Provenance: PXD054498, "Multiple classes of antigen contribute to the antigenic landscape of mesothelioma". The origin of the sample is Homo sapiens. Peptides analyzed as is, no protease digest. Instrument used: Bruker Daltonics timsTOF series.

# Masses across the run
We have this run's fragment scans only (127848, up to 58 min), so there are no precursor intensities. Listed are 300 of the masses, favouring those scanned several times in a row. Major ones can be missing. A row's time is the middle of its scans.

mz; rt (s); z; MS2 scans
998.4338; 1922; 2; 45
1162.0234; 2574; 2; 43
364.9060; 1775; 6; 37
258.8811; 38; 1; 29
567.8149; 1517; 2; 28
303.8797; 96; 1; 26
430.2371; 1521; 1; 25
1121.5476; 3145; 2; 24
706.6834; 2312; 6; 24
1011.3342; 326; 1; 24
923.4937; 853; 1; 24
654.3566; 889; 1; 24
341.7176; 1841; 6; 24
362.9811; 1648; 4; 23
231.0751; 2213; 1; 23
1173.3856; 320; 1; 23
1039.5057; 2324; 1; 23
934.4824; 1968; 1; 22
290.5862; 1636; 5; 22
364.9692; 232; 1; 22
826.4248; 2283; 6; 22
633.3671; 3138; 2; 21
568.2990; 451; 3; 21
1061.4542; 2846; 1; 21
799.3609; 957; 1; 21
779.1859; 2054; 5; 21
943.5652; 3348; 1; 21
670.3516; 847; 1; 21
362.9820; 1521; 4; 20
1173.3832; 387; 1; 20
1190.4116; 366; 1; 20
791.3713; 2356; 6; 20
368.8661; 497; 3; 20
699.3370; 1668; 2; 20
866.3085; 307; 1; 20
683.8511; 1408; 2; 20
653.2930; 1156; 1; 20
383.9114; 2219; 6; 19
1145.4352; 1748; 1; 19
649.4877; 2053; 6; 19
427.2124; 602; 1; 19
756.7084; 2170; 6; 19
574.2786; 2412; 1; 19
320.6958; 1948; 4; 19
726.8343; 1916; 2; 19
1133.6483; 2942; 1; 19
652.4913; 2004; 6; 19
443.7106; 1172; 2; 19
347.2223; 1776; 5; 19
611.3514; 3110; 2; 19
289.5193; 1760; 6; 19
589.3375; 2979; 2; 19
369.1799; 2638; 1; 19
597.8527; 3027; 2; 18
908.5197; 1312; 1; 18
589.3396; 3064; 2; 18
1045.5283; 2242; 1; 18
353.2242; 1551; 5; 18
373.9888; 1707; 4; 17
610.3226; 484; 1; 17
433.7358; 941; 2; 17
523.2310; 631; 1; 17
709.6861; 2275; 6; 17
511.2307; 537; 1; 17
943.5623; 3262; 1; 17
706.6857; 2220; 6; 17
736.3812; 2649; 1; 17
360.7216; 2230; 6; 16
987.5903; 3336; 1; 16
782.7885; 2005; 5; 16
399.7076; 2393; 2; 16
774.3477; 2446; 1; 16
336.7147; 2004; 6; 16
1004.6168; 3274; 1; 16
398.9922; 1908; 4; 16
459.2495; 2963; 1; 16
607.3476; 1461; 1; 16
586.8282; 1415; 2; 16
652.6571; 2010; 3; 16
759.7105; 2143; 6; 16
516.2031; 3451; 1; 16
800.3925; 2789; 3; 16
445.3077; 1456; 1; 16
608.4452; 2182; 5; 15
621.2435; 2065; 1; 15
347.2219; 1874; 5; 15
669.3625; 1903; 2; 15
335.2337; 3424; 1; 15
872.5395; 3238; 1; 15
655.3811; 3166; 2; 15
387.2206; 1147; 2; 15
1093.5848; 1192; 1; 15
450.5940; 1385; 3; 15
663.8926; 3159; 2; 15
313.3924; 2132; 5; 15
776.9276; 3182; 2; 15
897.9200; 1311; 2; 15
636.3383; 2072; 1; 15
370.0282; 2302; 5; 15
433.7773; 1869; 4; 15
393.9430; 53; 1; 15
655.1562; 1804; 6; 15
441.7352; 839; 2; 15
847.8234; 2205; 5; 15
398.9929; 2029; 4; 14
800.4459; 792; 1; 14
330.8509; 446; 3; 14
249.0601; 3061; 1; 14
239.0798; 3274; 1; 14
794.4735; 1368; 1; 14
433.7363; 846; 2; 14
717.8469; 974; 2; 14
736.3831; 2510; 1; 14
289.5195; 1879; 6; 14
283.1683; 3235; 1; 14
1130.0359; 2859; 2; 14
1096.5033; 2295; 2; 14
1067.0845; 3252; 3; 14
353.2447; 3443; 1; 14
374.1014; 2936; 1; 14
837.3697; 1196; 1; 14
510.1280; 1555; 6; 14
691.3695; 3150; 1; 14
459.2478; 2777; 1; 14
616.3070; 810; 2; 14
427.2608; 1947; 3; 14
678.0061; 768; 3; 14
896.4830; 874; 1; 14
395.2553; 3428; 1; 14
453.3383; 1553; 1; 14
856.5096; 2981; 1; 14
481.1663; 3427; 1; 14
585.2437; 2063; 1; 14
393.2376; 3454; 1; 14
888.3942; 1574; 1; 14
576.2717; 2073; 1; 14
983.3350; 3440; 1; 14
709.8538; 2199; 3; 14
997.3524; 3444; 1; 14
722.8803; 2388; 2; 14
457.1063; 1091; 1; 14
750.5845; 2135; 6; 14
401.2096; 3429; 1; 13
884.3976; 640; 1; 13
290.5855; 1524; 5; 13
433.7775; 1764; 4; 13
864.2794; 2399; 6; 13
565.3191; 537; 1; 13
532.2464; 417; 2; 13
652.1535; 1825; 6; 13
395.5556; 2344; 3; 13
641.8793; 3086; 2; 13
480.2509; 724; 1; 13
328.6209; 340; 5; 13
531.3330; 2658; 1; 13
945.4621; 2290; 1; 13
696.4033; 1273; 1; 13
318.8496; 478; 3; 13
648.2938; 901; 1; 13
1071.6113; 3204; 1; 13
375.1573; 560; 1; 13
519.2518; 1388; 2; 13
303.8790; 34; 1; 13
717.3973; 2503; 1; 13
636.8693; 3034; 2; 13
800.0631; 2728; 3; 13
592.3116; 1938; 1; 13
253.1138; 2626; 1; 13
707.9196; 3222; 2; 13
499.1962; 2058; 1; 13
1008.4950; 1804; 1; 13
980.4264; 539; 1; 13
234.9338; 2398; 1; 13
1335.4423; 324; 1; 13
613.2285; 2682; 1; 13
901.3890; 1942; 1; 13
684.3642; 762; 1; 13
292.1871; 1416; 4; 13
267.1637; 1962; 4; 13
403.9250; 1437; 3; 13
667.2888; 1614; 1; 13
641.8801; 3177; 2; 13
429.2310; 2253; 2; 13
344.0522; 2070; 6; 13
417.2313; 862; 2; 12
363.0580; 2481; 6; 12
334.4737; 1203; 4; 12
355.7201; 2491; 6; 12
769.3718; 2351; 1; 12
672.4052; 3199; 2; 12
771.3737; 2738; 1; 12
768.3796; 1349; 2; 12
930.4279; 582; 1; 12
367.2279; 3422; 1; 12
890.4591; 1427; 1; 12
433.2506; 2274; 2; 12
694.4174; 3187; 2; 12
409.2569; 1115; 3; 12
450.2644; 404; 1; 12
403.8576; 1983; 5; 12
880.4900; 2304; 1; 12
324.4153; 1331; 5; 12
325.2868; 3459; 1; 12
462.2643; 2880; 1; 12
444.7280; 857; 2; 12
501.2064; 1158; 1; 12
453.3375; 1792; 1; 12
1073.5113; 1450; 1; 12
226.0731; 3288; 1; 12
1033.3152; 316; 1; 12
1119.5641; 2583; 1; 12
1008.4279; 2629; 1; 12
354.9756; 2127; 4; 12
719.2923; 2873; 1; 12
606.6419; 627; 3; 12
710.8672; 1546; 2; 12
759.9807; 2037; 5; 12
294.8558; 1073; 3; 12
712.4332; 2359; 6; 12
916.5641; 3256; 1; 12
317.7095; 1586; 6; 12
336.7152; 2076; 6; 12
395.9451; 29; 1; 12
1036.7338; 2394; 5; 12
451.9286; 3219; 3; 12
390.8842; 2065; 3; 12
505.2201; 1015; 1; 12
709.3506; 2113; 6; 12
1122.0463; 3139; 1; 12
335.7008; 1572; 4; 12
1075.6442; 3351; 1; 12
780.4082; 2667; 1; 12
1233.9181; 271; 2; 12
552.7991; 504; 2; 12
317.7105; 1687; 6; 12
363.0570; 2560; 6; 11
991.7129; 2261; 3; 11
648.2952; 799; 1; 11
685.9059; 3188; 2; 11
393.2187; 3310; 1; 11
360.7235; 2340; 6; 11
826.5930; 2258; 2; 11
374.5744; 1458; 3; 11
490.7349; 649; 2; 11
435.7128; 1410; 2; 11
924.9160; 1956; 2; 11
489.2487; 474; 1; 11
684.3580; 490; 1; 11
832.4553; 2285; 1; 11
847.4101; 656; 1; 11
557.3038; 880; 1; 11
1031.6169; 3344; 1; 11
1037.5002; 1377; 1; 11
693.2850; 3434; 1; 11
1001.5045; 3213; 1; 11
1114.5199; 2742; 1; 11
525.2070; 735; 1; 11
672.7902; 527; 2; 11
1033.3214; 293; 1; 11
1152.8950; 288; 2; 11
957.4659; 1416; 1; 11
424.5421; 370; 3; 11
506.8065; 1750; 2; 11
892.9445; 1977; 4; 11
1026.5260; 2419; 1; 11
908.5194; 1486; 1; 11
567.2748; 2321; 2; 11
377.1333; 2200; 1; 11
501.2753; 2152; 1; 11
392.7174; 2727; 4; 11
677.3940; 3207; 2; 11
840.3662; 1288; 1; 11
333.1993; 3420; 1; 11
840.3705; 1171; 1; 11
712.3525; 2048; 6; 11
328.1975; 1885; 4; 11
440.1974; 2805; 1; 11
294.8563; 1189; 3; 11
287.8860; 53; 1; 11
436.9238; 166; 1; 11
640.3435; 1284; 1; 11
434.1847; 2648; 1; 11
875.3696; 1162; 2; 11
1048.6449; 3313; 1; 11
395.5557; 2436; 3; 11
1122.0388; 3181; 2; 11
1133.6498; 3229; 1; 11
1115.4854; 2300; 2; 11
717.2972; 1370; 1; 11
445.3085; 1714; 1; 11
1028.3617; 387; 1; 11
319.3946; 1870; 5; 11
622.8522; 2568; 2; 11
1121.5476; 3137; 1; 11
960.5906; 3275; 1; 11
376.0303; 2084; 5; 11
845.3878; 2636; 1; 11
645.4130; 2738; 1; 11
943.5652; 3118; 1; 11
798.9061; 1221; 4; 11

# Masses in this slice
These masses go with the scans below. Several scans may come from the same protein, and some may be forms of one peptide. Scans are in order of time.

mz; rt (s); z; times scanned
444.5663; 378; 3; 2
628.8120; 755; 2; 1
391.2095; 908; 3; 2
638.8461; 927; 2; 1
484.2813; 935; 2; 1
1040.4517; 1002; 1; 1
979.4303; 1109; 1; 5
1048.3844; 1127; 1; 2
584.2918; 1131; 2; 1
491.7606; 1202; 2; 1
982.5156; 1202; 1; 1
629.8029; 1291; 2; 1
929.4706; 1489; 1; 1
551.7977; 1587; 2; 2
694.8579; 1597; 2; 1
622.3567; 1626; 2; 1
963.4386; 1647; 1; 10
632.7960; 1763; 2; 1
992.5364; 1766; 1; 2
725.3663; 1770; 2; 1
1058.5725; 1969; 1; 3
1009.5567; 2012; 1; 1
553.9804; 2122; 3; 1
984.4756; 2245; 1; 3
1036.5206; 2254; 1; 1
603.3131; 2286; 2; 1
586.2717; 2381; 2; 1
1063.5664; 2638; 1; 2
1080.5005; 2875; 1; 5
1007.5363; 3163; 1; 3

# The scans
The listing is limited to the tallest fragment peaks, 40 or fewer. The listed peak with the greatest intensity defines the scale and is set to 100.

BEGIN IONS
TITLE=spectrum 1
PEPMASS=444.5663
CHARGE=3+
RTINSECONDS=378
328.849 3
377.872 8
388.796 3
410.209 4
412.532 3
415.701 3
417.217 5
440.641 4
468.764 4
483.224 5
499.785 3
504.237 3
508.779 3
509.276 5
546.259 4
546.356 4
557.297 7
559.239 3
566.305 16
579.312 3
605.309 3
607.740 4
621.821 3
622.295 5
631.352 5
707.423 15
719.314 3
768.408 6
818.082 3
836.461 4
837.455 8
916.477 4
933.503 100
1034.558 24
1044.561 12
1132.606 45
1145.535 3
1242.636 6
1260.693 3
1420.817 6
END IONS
Peptide: AEPTPEKEKRF (prob. 0.99)
From: Eukaryotic translation initiation factor 2-alpha kinase 1 (EIF2AK1, Q9BQI3)
Assigned peaks:
- y7, 933.50
- y8, 1034.56
- y9²⁺, 566.31
- y5, 707.42
- y9³⁺, 377.87
- y9-H2O²⁺, 557.30
- y10-H2O, 1242.64
- y8-NH3²⁺, 509.28
- y10-NH3²⁺, 622.30
- y7-NH3, 916.48
- y6, 836.46
- y6-NH3²⁺, 410.21
- y4, 579.31
- y10, 1260.69
- y10-H2O²⁺, 621.82
- y8-H2O²⁺, 508.78

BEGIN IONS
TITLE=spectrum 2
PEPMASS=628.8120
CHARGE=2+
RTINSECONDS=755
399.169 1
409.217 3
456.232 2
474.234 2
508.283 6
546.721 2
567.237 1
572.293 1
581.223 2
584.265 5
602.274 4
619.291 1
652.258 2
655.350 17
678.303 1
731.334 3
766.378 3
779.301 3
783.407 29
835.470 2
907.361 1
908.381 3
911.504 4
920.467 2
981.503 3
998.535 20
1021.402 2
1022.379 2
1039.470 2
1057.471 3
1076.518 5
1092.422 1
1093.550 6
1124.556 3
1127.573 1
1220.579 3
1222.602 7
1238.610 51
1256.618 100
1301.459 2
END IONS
Peptide: EESKQFVARY (prob. 0.99)
From: Protein mono-ADP-ribosyltransferase PARP9 (PARP9, Q8IXQ6)
Assigned peaks:
- precursor, 1256.62
- y6, 783.41
- y8, 998.54
- y5, 655.35
- y4, 508.28
- b5-H2O, 584.27
- b5, 602.27
- y7, 911.50
- y3, 409.22
- y8-NH3, 981.50
- y6-NH3, 766.38
- b6-H2O, 731.33
- y9, 1127.57

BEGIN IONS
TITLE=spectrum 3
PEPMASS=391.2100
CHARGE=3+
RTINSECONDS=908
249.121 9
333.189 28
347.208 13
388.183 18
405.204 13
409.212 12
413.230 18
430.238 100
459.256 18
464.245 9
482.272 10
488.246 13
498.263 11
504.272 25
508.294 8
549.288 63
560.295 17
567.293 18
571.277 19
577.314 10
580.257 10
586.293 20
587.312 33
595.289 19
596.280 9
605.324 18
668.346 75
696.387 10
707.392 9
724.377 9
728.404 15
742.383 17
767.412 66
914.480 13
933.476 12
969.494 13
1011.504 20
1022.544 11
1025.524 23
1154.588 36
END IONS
Peptide: KEFVTHPKW (prob. 0.99)
From: Cytosol aminopeptidase (LAP3, P28838)
Assigned peaks:
- y3, 430.24
- y5, 668.35
- y6, 767.41
- y4-H2O, 549.29
- b5-H2O, 587.31
- y2, 333.19
- b4, 504.27
- y8-H2O, 1025.52
- y4, 567.29
- b5, 605.32
- b3-NH3, 388.18
- b6, 742.38
- b3, 405.20
- y7, 914.48
- b6-H2O, 724.38

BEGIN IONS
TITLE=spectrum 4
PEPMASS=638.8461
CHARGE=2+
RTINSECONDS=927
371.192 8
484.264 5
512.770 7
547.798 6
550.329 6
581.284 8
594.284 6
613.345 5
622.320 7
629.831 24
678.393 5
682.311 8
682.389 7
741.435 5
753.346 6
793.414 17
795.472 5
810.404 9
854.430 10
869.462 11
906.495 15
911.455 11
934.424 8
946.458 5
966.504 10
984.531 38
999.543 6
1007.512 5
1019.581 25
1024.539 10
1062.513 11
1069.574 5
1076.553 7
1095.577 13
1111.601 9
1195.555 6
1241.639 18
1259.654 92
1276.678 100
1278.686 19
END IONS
Peptide: QELLDQKKQF (prob. 0.99)
From: Protein mono-ADP-ribosyltransferase PARP9 (PARP9, Q8IXQ6)
Assigned peaks:
- precursor, 1276.68
- y8, 1019.58
- precursor-H2O²⁺, 629.83
- y6, 793.41
- y7, 906.50
- b8-NH3, 966.50
- b9, 1111.60
- b5-H2O, 581.28
- b3, 371.19
- b9-NH3²⁺, 547.80
- y4, 550.33
- y5, 678.39
Likely also present: ITKPQNLNDAY, charge 2, m/z 638.83; its peaks: b6 682.39, b7 795.47, y8 934.42, b9 1024.54, y9 1062.51, b10 1095.58

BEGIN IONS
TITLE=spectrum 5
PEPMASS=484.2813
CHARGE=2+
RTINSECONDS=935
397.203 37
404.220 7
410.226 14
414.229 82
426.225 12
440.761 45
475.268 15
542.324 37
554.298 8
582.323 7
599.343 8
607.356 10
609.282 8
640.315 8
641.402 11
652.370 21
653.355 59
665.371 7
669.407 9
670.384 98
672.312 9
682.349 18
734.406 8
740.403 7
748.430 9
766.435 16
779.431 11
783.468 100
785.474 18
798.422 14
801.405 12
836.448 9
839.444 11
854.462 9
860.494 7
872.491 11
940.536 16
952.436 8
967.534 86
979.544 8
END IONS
Peptide: SPIQKPQGL (prob. 0.99)
From: SWI/SNF-related matrix-associated actin-dependent regulator of chromatin subfamily A member 2 (SMARCA2, P51531)
Assigned peaks:
- y7, 783.47
- y6, 670.38
- precursor, 967.53
- y4, 414.23
- y6-NH3, 653.36
- y8²⁺, 440.76
- y5, 542.32
- y4-NH3, 397.20
- y7-NH3, 766.44
- precursor-H2O²⁺, 475.27
- b8-NH3²⁺, 410.23
- b4, 426.23
- b7, 779.43
- b8, 836.45

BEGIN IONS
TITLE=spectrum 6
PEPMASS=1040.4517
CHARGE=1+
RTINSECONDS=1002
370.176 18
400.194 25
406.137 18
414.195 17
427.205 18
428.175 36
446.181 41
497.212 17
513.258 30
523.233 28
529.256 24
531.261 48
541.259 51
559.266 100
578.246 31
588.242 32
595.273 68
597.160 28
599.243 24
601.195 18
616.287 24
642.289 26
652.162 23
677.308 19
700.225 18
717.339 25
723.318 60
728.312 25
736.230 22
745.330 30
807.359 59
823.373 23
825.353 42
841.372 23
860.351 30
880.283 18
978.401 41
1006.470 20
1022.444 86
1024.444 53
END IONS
Peptide: SETGALGENY (prob. 0.99)
From: Protein mono-ADP-ribosyltransferase PARP9 (PARP9, Q8IXQ6)
Assigned peaks:
- b6, 559.27
- precursor-H2O, 1022.44
- y5, 595.27
- y7, 723.32
- y8-NH3, 807.36
- b6-H2O, 541.26
- b5, 446.18
- b5-H2O, 428.18
- y5-NH3, 578.25
- b8, 745.33
- a8, 717.34
- b7, 616.29
- b9-H2O, 841.37
- int LGEN, 414.20

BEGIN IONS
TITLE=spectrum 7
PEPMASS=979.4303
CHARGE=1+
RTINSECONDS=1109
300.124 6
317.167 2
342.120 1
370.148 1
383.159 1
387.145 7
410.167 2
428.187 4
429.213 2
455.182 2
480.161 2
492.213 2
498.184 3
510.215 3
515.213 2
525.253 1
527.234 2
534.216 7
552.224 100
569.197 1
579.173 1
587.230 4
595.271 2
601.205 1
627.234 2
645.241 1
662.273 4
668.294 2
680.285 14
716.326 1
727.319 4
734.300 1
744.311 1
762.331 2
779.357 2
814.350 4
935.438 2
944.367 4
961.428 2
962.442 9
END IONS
Peptide: AEVQPSDSF (prob. 0.99)
From: NFX1-type zinc finger-containing protein 1 (ZNFX1, Q9P2E3)
Assigned peaks:
- y5, 552.22
- y6, 680.29
- int PSDS, 387.15
- y5-H2O, 534.22
- y6-H2O, 662.27
- b7, 727.32
- b8, 814.35
- y4, 455.18
- precursor-H2O, 961.43
- y7, 779.36
- b6-NH3, 595.27
- y7-NH3, 762.33
- b5, 525.25

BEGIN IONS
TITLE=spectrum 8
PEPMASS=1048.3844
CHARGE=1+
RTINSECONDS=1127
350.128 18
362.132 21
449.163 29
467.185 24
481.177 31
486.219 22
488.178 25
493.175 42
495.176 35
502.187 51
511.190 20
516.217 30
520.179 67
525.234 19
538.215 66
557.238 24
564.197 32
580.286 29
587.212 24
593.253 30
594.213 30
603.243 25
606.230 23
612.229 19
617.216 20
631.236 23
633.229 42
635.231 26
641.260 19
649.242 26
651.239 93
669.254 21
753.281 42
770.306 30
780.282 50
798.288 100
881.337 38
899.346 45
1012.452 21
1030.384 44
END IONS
Peptide: AYDSTMETM (prob. 0.99)
From: ATP-citrate synthase (ACLY, P53396)
Assigned peaks:
- b7, 798.29
- b6-H2O, 651.24
- b5, 538.22
- b7-H2O, 780.28
- b8, 899.35
- precursor-H2O, 1030.38
- y4-H2O, 493.18
- b8-H2O, 881.34
- a7, 770.31
- int STME, 449.16
- b6, 669.25
- y3-H2O, 362.13
- y4, 511.19
- a6, 641.26
- y5, 612.23
- b3, 350.13

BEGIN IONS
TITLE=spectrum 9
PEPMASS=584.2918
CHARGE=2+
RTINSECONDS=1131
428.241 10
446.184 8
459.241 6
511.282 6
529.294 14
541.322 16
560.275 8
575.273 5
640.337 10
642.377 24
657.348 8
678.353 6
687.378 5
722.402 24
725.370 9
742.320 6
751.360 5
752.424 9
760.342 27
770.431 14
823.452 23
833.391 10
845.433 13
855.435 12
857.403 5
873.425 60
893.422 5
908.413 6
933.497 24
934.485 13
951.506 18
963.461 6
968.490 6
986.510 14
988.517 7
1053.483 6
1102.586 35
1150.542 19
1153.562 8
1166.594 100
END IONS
Peptide: SEQTGKELLY (prob. 0.99)
From: ATP-citrate synthase (ACLY, P53396)
Assigned peaks:
- b8, 873.43
- b7, 760.34
- y6, 722.40
- y8-H2O, 933.50
- y7, 823.45
- y8, 951.51
- b9, 986.51
- y8-NH3, 934.49
- a8, 845.43
- int GKEL, 428.24
- b4, 446.18
- b9-H2O, 968.49

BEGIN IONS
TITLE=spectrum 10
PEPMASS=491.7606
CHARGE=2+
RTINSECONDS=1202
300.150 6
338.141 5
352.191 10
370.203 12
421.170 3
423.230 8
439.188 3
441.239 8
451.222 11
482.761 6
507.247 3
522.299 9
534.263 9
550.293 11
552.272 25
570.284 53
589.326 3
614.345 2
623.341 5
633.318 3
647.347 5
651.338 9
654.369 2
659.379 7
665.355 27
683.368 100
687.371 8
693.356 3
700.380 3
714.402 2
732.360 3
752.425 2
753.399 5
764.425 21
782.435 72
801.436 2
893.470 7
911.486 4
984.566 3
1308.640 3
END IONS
Peptide: AEVLEAHTI (prob. 0.99)
From: NFX1-type zinc finger-containing protein 1 (ZNFX1, Q9P2E3)
Assigned peaks:
- y6, 683.37
- y7, 782.44
- y5, 570.28
- y6-H2O, 665.36
- y5-H2O, 552.27
- y7-H2O, 764.43
- y3, 370.20
- int LEAH, 451.22
- y3-H2O, 352.19
- y4, 441.24
- y4-H2O, 423.23
- y8-H2O, 893.47
- precursor-H2O²⁺, 482.76
- b3, 300.15
- int EAH, 338.14
- y8, 911.49
- int EAHT, 439.19
- b7-H2O, 732.36

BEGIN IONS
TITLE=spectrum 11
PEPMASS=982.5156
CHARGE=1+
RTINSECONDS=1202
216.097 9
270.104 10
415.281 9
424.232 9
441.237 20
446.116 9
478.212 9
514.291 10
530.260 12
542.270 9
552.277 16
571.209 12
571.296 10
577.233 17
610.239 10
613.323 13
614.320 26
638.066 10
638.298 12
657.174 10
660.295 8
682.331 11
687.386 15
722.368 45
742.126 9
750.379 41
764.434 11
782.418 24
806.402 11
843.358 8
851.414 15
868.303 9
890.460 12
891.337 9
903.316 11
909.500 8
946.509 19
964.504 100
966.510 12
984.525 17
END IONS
Peptide: AEVLEAHTI (prob. 0.99)
From: NFX1-type zinc finger-containing protein 1 (ZNFX1, Q9P2E3)
Assigned peaks:
- precursor-H2O, 964.50
- a7, 722.37
- b7, 750.38
- y7, 782.42
- y4, 441.24
- y5-H2O, 552.28
- b8, 851.41
- b6, 613.32
- y7-H2O, 764.43
- b5, 542.27

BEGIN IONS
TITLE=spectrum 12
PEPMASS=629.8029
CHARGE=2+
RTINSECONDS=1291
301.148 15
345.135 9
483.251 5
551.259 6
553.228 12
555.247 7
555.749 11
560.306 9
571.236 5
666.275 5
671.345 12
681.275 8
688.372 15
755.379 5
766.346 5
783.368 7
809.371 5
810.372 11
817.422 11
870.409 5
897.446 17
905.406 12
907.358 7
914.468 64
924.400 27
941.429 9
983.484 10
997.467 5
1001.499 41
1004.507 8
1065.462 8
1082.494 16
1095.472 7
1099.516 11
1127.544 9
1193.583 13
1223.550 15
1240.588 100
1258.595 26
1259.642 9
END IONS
Peptide: QESPEQKNWL (prob. 0.99)
From: Band 4.1-like protein 2 (EPB41L2, O43491)
Assigned peaks:
- y7, 914.47
- y8, 1001.50
- b8-NH3, 924.40
- precursor, 1258.60
- y7-NH3, 897.45
- y5, 688.37
- y5-NH3, 671.35
- b5-H2O, 553.23
- a9, 1099.52
- y6, 817.42
- b7-NH3, 810.37
- b9-NH3²⁺, 555.75
- y8-H2O, 983.48
- b9, 1127.54
- b3, 345.14
- b8, 941.43
- y4, 560.31
- b6-H2O, 681.28
- int PEQKNW, 783.37
- b9-H2O²⁺, 555.25
- b5, 571.24
- b7-H2O, 809.37
- int PEQK, 483.25

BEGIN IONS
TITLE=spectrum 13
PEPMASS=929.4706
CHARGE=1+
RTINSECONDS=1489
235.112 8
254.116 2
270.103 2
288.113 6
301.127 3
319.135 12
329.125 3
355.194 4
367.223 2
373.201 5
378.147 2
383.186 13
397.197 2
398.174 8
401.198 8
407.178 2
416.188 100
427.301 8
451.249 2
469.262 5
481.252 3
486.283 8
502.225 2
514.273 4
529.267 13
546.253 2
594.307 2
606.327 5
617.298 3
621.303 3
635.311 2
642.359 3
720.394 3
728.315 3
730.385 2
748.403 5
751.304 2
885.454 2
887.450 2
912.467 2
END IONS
Peptide: GETLIPHY (prob. 0.99)
From: Antigen peptide transporter 2 (TAP2, Q03519)
Assigned peaks:
- y3, 416.19
- y4, 529.27
- b4-H2O, 383.19
- y2, 319.14
- b4, 401.20
- a5, 486.28
- y3-H2O, 398.17
- int PH, 235.11
- b3, 288.11
- a4, 373.20
- b7, 748.40
- b5, 514.27
- a7, 720.39
- y2-H2O, 301.13
- y5, 642.36
- b7-H2O, 730.39

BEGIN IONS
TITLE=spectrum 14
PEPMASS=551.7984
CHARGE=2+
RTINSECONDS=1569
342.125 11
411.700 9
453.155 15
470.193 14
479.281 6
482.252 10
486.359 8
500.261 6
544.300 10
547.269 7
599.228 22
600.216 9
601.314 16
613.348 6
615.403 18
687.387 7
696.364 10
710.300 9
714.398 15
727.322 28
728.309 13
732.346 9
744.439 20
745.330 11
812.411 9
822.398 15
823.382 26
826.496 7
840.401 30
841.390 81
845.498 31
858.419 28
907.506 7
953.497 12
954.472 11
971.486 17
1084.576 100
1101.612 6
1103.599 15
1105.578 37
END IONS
Peptide: QETEEKILL (prob. 0.99)
From: SWI/SNF-related matrix-associated actin-dependent regulator of chromatin subfamily A member 2 (SMARCA2, P51531)
Assigned peaks:
- b7-NH3, 841.39
- y7, 845.50
- b7-H2O, 840.40
- b7, 858.42
- b6-H2O, 727.32
- b5-H2O, 599.23
- y6, 744.44
- y5, 615.40
- b8, 971.49
- b4-H2O, 470.19
- b6-NH3, 728.31
- b8-H2O, 953.50
- b6, 745.33
- b3-NH3, 342.13
- b8-NH3, 954.47
- b5-NH3, 600.22
- y4, 486.36
- int EEKI, 500.26

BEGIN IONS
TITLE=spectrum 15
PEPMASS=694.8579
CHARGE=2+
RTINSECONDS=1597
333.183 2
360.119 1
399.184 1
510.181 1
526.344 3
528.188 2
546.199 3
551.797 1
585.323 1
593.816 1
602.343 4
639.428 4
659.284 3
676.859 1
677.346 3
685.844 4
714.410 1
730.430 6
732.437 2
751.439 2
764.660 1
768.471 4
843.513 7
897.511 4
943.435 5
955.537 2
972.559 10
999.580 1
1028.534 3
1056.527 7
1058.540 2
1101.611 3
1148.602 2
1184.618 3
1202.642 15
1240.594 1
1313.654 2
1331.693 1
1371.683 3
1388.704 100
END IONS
Peptide: GETEELQRIKW (prob. 0.99)
From: Cytohesin-4 (CYTH4, Q9UIA0)
Assigned peaks:
- precursor, 1388.70
- y9, 1202.64
- y7, 972.56
- y6, 843.51
- b9, 1056.53
- y5, 730.43
- b8, 943.44
- precursor-H2O²⁺, 685.84
- y8, 1101.61
- b5, 546.20
- a9, 1028.53
- b10, 1184.62
- int QRIK, 526.34
- b6, 659.28
- b5-H2O, 528.19
- y7-NH3, 955.54
- y10, 1331.69

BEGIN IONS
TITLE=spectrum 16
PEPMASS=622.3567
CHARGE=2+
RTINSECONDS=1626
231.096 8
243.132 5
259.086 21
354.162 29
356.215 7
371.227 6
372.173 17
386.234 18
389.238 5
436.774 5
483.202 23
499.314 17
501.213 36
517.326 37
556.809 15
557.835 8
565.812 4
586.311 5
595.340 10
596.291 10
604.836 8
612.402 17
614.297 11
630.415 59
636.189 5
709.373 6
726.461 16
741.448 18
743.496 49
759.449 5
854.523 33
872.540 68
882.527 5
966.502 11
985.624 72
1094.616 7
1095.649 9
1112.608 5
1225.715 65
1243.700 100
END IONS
Peptide: EEIEIIKEKI (prob. 0.99)
From: NFX1-type zinc finger-containing protein 1 (ZNFX1, Q9P2E3)
Assigned peaks:
- precursor, 1243.70
- y8, 985.62
- y7, 872.54
- y5, 630.42
- y6, 743.50
- y4, 517.33
- b4, 501.21
- y7-H2O, 854.52
- b3-H2O, 354.16
- b4-H2O, 483.20
- b2, 259.09
- int KEK, 386.23
- b3, 372.17
- y5-H2O, 612.40
- y4-H2O, 499.31
- y6-NH3, 726.46
- b9²⁺, 556.81
- b5, 614.30
- b8-H2O, 966.50
- b5-H2O, 596.29
- y9²⁺, 557.84
- a2, 231.10
- b9-H2O, 1094.62
- int IEI, 356.22
- b6-H2O, 709.37
- y3-H2O, 371.23
- a5, 586.31
- int EI, 243.13
- y3, 389.24
- y7²⁺, 436.77
- b9, 1112.61

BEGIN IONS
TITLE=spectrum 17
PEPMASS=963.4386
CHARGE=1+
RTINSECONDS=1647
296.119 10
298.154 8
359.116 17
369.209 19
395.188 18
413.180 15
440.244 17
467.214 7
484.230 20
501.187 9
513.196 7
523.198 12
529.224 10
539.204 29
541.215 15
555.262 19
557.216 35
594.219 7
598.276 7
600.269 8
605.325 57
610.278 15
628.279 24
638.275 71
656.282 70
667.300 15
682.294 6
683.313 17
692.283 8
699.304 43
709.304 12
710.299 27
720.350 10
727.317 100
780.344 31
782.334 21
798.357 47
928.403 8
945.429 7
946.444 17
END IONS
Peptide: NEDPTVAAF (prob. 0.99)
From: Protein mono-ADP-ribosyltransferase PARP9 (PARP9, Q8IXQ6)
Assigned peaks:
- b7, 727.32
- b6-H2O, 638.28
- b6, 656.28
- y6, 605.33
- b8, 798.36
- b5, 557.22
- b8-H2O, 780.34
- b5-H2O, 539.20
- b7-NH3, 710.30
- a6, 628.28
- int PTVA, 369.21
- b3, 359.12
- int PTVAA, 440.24
- b7-H2O, 709.30
- a5, 529.22
- y7, 720.35
- precursor-H2O, 945.43

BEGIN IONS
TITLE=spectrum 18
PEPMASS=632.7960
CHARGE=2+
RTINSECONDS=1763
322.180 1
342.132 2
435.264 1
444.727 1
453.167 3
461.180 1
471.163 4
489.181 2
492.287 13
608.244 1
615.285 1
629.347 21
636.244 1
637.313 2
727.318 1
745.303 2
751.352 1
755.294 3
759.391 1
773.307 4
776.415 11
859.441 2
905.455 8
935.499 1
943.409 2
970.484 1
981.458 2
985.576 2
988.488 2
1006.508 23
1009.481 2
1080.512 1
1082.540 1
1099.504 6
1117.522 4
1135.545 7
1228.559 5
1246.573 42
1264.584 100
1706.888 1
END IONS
Peptide: EETEFHGLRF (prob. 0.99)
From: Ribosomal oxygenase 2 (RIOX2, Q8IUF8)
Assigned peaks:
- precursor, 1264.58
- y8, 1006.51
- y5, 629.35
- y4, 492.29
- y6, 776.42
- y7, 905.46
- y9, 1135.55
- b9, 1099.50
- b6, 773.31
- y9-H2O, 1117.52
- b4-H2O, 471.16
- b6-H2O, 755.29
- a6, 745.30
- b4, 489.18
- b3-H2O, 342.13
- b8, 943.41
- y8-H2O, 988.49
- b5, 636.24
- y6-NH3, 759.39
- a4, 461.18
- y7-NH3²⁺, 444.73
- y3, 435.26
- y2, 322.18
- a5, 608.24

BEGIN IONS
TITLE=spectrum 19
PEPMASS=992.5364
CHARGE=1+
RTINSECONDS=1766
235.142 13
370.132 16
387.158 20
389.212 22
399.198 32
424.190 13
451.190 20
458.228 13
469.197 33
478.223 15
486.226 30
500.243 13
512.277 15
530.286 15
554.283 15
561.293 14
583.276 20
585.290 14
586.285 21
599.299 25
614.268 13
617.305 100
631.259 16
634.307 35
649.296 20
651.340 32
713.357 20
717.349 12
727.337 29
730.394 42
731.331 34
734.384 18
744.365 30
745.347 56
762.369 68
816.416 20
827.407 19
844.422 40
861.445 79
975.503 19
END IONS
Peptide: VYISNGQVL (prob. 0.99)
From: Selenoprotein K (SELENOK, Q9Y6D0)
Assigned peaks:
- y6, 617.31
- b8, 861.45
- b7, 762.37
- b7-NH3, 745.35
- y7, 730.39
- b8-NH3, 844.42
- b6, 634.31
- int NGQV, 399.20
- b7-H2O, 744.37
- y6-H2O, 599.30
- int SNGQ, 387.16
- y7-NH3, 713.36
- precursor-NH3, 975.50
- y5, 530.29
- int YISN, 478.22
- a2, 235.14

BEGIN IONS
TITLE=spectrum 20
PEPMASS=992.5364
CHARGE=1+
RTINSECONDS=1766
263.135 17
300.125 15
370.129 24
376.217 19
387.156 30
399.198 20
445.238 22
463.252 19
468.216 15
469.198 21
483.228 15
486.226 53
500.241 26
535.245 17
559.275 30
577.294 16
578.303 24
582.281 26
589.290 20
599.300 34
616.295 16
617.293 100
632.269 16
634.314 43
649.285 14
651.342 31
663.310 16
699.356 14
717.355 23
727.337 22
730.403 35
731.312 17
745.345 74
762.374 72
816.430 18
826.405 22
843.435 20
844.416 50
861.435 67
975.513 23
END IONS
Same precursor as scan 19 and at about the same time. Shared peaks include that scan's b6, b7, b8 and y7.
Peptide: VYISNGQVL (prob. 0.99)
From: Selenoprotein K (SELENOK, Q9Y6D0)
Assigned peaks:
- b6-NH3, 617.29
- b7-NH3, 745.35
- b7, 762.37
- b8, 861.44
- b8-NH3, 844.42
- b6, 634.31
- y7, 730.40
- y6-H2O, 599.30
- b5-H2O, 559.28
- int SNGQ, 387.16
- precursor-NH3, 975.51
- b4-H2O, 445.24
- b8-H2O, 843.44
- int NGQV, 399.20
- b4, 463.25
- b3, 376.22
- b2, 263.14
- b6-H2O, 616.30
- b5, 577.29
- int NGQ, 300.13

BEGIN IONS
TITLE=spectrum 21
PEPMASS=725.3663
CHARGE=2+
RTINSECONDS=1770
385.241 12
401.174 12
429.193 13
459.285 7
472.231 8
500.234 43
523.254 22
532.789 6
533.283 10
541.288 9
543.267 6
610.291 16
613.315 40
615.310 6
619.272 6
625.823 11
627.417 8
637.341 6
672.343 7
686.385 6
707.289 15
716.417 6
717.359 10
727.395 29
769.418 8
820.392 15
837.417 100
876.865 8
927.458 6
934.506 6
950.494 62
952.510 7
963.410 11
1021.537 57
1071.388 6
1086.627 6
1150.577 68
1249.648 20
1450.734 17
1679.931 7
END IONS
Peptide: AEVEAILNSGARGY (prob. 0.99)
From: Melanoma-associated antigen H1 (MAGEH1, Q9H213)
Assigned peaks:
- y8, 837.42
- y11, 1150.58
- y9, 950.49
- y10, 1021.54
- b5, 500.23
- b6, 613.32
- y5, 523.25
- y12, 1249.65
- y6, 610.29
- y8-NH3, 820.39
- b4, 429.19
- b13-H2O²⁺, 625.82
- a5, 472.23
- b9, 927.46

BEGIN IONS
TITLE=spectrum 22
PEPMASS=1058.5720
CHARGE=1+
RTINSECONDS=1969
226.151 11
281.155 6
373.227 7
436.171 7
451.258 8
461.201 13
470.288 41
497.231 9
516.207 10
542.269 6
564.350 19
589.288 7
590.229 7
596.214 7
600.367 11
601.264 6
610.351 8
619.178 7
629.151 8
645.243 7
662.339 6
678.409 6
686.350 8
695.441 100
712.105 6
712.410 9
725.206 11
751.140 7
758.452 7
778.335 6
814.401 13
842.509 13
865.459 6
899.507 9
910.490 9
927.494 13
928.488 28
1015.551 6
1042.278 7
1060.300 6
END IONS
Peptide: SEFPKPQIL (prob. 0.99)
From: Protein mono-ADP-ribosyltransferase PARP9 (PARP9, Q8IXQ6)
Assigned peaks:
- y6, 695.44
- y4, 470.29
- int PKPQI, 564.35
- b4, 461.20
- b8, 927.49
- y7, 842.51
- b7, 814.40
- int PK, 226.15
- int PKPQ, 451.26
- b6, 686.35
- b5, 589.29
- int FPK, 373.23
- y6-NH3, 678.41

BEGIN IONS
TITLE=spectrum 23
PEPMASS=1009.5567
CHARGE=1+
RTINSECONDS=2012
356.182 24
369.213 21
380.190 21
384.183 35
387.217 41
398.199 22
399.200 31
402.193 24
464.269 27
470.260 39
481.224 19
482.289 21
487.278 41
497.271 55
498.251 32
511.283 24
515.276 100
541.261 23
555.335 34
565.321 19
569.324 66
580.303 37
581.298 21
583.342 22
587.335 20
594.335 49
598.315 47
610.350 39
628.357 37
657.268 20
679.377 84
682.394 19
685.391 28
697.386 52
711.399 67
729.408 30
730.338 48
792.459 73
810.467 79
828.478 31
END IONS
Peptide: LQSSVITVY (prob. 0.99)
From: Serine incorporator 1 (SERINC1, Q9NRX5)
Assigned peaks:
- b5, 515.28
- b8-H2O, 810.47
- b7-H2O, 711.40
- b5-H2O, 497.27
- y5, 594.34
- a5, 487.28
- int SSVI, 387.22
- b6-H2O, 610.35
- b6, 628.36
- b5-NH3, 498.25
- b8, 828.48
- b7, 729.41
- int QSSV, 402.19
- b4-H2O, 398.20

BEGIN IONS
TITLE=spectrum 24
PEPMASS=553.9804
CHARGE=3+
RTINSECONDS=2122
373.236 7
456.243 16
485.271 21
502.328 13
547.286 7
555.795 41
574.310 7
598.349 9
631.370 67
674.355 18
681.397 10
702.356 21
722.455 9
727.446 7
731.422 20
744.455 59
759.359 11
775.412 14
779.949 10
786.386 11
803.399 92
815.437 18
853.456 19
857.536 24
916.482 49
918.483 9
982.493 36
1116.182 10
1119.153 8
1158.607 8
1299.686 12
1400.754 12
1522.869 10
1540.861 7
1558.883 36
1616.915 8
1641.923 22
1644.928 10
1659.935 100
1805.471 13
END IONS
Peptide: TPTRFAEIIEKNLK (prob. 0.99)
From: Cytosol aminopeptidase (LAP3, P28838)
Assigned peaks:
- precursor, 1659.94
- b7, 803.40
- y5, 631.37
- y6, 744.46
- b8, 916.48
- y13, 1558.88
- y7, 857.54
- int PTRFAE, 702.36
- y8-NH3²⁺, 485.27
- y12²⁺, 731.42
- b6, 674.36
- b4, 456.24
- a7, 775.41
- y4, 502.33
- b12, 1400.75
- b7-NH3, 786.39
- y13²⁺, 779.95
- b10, 1158.61
- y13-H2O, 1540.86

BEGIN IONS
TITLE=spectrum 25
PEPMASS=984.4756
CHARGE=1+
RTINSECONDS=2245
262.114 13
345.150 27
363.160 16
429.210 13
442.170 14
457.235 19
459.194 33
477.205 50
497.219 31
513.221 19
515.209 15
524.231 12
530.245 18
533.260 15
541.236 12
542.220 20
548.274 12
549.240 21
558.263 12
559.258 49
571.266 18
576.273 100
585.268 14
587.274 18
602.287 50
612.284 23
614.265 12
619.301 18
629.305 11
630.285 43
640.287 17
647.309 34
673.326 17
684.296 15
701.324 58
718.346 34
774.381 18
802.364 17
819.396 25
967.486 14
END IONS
Peptide: NFTNVAATF (prob. 0.99)
From: ATP-citrate synthase (ACLY, P53396)
Assigned peaks:
- b5, 576.27
- b7-NH3, 701.32
- b4, 477.21
- b6-NH3, 630.29
- b7, 718.35
- b6, 647.31
- b4-H2O, 459.19
- b8, 819.40
- b8-NH3, 802.36
- b3, 363.16
- b2, 262.11
- b5-H2O, 558.26
- a5, 548.27
- b6-H2O, 629.31

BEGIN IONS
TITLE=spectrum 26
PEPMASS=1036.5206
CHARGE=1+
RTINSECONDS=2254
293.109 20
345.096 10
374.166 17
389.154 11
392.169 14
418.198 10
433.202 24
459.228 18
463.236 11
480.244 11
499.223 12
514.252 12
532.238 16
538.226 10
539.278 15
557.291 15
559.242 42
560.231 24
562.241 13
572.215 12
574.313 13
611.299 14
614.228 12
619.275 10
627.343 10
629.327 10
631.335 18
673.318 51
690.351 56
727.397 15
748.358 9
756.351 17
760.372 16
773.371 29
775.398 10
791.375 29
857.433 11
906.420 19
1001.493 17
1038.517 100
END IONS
Peptide: EYVANLTNL (prob. 0.99)
From: SWI/SNF-related matrix-associated actin-dependent regulator of chromatin subfamily A member 2 (SMARCA2, P51531)
Assigned peaks:
- b6, 690.35
- b6-NH3, 673.32
- b5-H2O, 559.24
- b7, 791.38
- b7-H2O, 773.37
- b5-NH3, 560.23
- b2, 293.11
- y7-NH3, 727.40
- y5-NH3, 557.29
- b3, 392.17
- y5, 574.31
- b4, 463.24
- y6-H2O, 627.34

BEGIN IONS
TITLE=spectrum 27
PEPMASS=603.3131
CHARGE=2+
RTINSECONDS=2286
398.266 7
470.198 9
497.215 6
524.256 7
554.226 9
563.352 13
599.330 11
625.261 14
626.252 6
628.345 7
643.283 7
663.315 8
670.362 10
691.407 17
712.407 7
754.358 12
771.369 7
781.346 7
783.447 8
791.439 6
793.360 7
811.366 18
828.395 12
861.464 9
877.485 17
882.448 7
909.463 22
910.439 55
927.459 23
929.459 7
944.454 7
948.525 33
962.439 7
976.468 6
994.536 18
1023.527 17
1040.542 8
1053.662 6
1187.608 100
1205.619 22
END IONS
Peptide: QEAWQKGVLF (prob. 0.99)
From: Cytosol aminopeptidase (LAP3, P28838)
Assigned peaks:
- b8-NH3, 910.44
- y8, 948.53
- b8, 927.46
- b8-H2O, 909.46
- precursor, 1205.62
- b7-NH3, 811.37
- b9-NH3, 1023.53
- y6, 691.41
- y7, 877.49
- b5-H2O, 625.26
- y5, 563.35
- b6-NH3, 754.36
- b7, 828.40
- b9, 1040.54
- b6, 771.37
- b5, 643.28
- int KGVL, 398.27
- b5-NH3, 626.25
- b4-H2O, 497.22

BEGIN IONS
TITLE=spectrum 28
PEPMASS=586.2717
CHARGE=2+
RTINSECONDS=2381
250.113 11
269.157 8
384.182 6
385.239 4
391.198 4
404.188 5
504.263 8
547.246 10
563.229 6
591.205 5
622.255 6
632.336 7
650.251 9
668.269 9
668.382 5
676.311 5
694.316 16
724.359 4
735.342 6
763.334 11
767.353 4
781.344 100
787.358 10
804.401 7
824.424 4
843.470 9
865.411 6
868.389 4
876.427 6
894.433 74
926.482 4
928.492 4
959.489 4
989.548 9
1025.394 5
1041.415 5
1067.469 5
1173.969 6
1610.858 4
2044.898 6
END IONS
Peptide: NYISFYDHL (prob. 0.99)
From: NFX1-type zinc finger-containing protein 1 (ZNFX1, Q9P2E3)
Assigned peaks:
- y6, 781.34
- y7, 894.43
- y5, 694.32
- a2, 250.11
- y6-H2O, 763.33
- y4, 547.25
- y2, 269.16
- y7-H2O, 876.43
- y3, 384.18
- y5-H2O, 676.31
- b3, 391.20

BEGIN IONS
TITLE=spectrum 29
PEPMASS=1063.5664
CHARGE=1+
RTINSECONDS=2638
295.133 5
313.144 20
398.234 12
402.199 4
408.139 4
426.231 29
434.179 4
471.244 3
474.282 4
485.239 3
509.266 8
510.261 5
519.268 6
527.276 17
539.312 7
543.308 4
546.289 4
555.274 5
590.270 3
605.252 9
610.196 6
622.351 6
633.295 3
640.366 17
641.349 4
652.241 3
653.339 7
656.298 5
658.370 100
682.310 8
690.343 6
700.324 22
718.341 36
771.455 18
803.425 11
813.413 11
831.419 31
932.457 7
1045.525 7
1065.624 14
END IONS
Peptide: EYLPSQITI (prob. 0.99)
From: NFX1-type zinc finger-containing protein 1 (ZNFX1, Q9P2E3)
Assigned peaks:
- y6, 658.37
- b6, 718.34
- b7, 831.42
- int LPSQ, 426.23
- b6-H2O, 700.32
- int PSQ, 313.14
- y7, 771.46
- int PSQIT, 527.28
- y6-H2O, 640.37
- b7-H2O, 813.41
- a7, 803.43
- precursor-H2O, 1045.53
- b8, 932.46
- a6, 690.34
- int PSQ-H2O, 295.13
- y6-NH3, 641.35
- y5-H2O, 543.31
- y4, 474.28
- b5, 590.27
- b4-H2O, 485.24

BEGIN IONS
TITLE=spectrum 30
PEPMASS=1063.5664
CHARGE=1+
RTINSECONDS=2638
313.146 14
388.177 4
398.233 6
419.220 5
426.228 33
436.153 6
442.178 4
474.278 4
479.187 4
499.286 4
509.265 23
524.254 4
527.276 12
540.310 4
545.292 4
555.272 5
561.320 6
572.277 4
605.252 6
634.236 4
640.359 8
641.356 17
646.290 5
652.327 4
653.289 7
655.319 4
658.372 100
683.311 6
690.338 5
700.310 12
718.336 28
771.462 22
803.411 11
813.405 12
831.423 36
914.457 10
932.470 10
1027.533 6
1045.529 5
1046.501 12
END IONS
The same precursor as scan 29 and at about the same time. Shared peaks include scan 29's b6, b7, b8, y4, y6 and y7.
Peptide: EYLPSQITI (prob. 0.99)
From: NFX1-type zinc finger-containing protein 1 (ZNFX1, Q9P2E3)
Assigned peaks:
- y6, 658.37
- b7, 831.42
- int LPSQ, 426.23
- b6, 718.34
- y7, 771.46
- y6-NH3, 641.36
- int PSQ, 313.15
- b6-H2O, 700.31
- b7-H2O, 813.41
- int PSQIT, 527.28
- b8, 932.47
- b8-H2O, 914.46
- y6-H2O, 640.36
- y5, 561.32
- a6, 690.34
- precursor-H2O, 1045.53
- b5-H2O, 572.28
- y4, 474.28

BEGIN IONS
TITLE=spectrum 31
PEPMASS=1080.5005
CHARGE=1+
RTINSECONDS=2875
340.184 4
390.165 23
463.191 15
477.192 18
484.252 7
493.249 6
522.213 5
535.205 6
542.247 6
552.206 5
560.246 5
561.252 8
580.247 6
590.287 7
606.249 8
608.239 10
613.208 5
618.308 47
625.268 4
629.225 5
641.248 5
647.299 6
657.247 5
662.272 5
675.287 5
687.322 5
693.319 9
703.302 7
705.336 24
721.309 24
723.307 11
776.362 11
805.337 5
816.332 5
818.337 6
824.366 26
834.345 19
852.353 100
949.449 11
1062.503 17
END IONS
Peptide: MPFSPYEPL (prob. 0.99)
From: Clusterin (CLU, P10909)
Assigned peaks:
- b7, 852.35
- y5, 618.31
- y6, 705.34
- int PFSPYE, 721.31
- int PYE, 390.17
- b7-H2O, 834.35
- int SPYE, 477.19
- precursor-H2O, 1062.50
- b4, 463.19
- y8, 949.45
- b6, 723.31
- b5-H2O, 542.25
- y6-H2O, 687.32
- b5, 560.25
- y3-H2O, 340.18

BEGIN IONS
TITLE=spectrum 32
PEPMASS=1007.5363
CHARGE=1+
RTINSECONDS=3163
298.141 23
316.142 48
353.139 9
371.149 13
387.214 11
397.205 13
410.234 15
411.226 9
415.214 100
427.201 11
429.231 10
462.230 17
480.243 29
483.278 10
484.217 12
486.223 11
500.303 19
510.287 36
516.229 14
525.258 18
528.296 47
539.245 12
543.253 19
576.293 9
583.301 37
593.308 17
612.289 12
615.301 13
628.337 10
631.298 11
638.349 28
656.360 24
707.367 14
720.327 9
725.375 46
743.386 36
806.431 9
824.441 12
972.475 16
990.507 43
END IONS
Peptide: DSIVLQSVF (prob. 0.99)
From: SWI/SNF-related matrix-associated actin-dependent regulator of chromatin subfamily A member 2 (SMARCA2, P51531) (or a close relative)
Assigned peaks:
- b4, 415.21
- b3, 316.14
- b5, 528.30
- b7-H2O, 725.38
- precursor-NH3, 990.51
- b7, 743.39
- b5-H2O, 510.29
- y4, 480.24
- b6-H2O, 638.35
- b6, 656.36
- a5, 500.30
- y4-H2O, 462.23
- y5, 593.31
- b4-H2O, 397.21
- b8-H2O, 824.44
- a4, 387.21
- y5-NH3, 576.29

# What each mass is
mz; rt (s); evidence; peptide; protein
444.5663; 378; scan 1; AEPTPEKEKRF; EIF2AK1
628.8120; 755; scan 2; EESKQFVARY; PARP9
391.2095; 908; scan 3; KEFVTHPKW; LAP3
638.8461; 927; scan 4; QELLDQKKQF; PARP9
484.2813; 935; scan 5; SPIQKPQGL; SMARCA2
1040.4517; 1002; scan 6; SETGALGENY; PARP9
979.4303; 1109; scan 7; AEVQPSDSF; ZNFX1
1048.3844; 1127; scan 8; AYDSTMETM; ACLY
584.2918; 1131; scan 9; SEQTGKELLY; ACLY
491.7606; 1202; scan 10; AEVLEAHTI; ZNFX1
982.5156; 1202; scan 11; AEVLEAHTI; ZNFX1
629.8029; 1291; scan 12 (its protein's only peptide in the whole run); QESPEQKNWL; EPB41L2 (rests on one peptide)
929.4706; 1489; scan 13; GETLIPHY; TAP2
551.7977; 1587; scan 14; QETEEKILL; SMARCA2
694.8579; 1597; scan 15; GETEELQRIKW; CYTH4
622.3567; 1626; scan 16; EEIEIIKEKI; ZNFX1
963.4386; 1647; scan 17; NEDPTVAAF; PARP9
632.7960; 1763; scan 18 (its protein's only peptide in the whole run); EETEFHGLRF; RIOX2 (rests on one peptide)
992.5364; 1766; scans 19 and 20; VYISNGQVL; SELENOK
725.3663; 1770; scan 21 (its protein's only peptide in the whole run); AEVEAILNSGARGY; MAGEH1 (rests on one peptide)
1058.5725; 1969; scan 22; SEFPKPQIL; PARP9
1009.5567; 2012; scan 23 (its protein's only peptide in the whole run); LQSSVITVY; SERINC1 (rests on one peptide)
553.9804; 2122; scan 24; TPTRFAEIIEKNLK; LAP3
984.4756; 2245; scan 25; NFTNVAATF; ACLY
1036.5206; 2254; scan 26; EYVANLTNL; SMARCA2
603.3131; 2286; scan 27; QEAWQKGVLF; LAP3
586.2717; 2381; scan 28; NYISFYDHL; ZNFX1
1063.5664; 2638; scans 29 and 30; EYLPSQITI; ZNFX1
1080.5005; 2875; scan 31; MPFSPYEPL; CLU
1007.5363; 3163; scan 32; DSIVLQSVF; SMARCA2 (or a close relative)

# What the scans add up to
- Scans 2, 4, 6, 17 and 22: 5 peptides of Protein mono-ADP-ribosyltransferase PARP9 (PARP9, Q8IXQ6). These scans cover residues 51-60, 163-172, 280-288, 398-406 and 652-661 of its 854 residues.
- Scans 3, 24 and 27: 3 peptides of Cytosol aminopeptidase (LAP3, P28838). These scans cover residues 183-192, 211-224 and 469-477 of its 519 residues.
- Scans 5, 14, 26 and 32: 4 peptides of SWI/SNF-related matrix-associated actin-dependent regulator of chromatin subfamily A member 2 (SMARCA2, P51531). These scans cover residues 329-337, 535-543, 654-662 and 1491-1499 of its 1590 residues. 1 of the peptides could also come from a close relative.
- Scans 7, 10, 11, 16, 28, 29 and 30: 5 peptides of NFX1-type zinc finger-containing protein 1 (ZNFX1, Q9P2E3). These scans cover residues 495-503, 1009-1017, 1148-1156, 1641-1650 and 1704-1712 of its 1918 residues.
- Scans 8, 9 and 25: 3 peptides of ATP-citrate synthase (ACLY, P53396). These scans cover residues 7-16, 346-354 and 578-586 of its 1101 residues.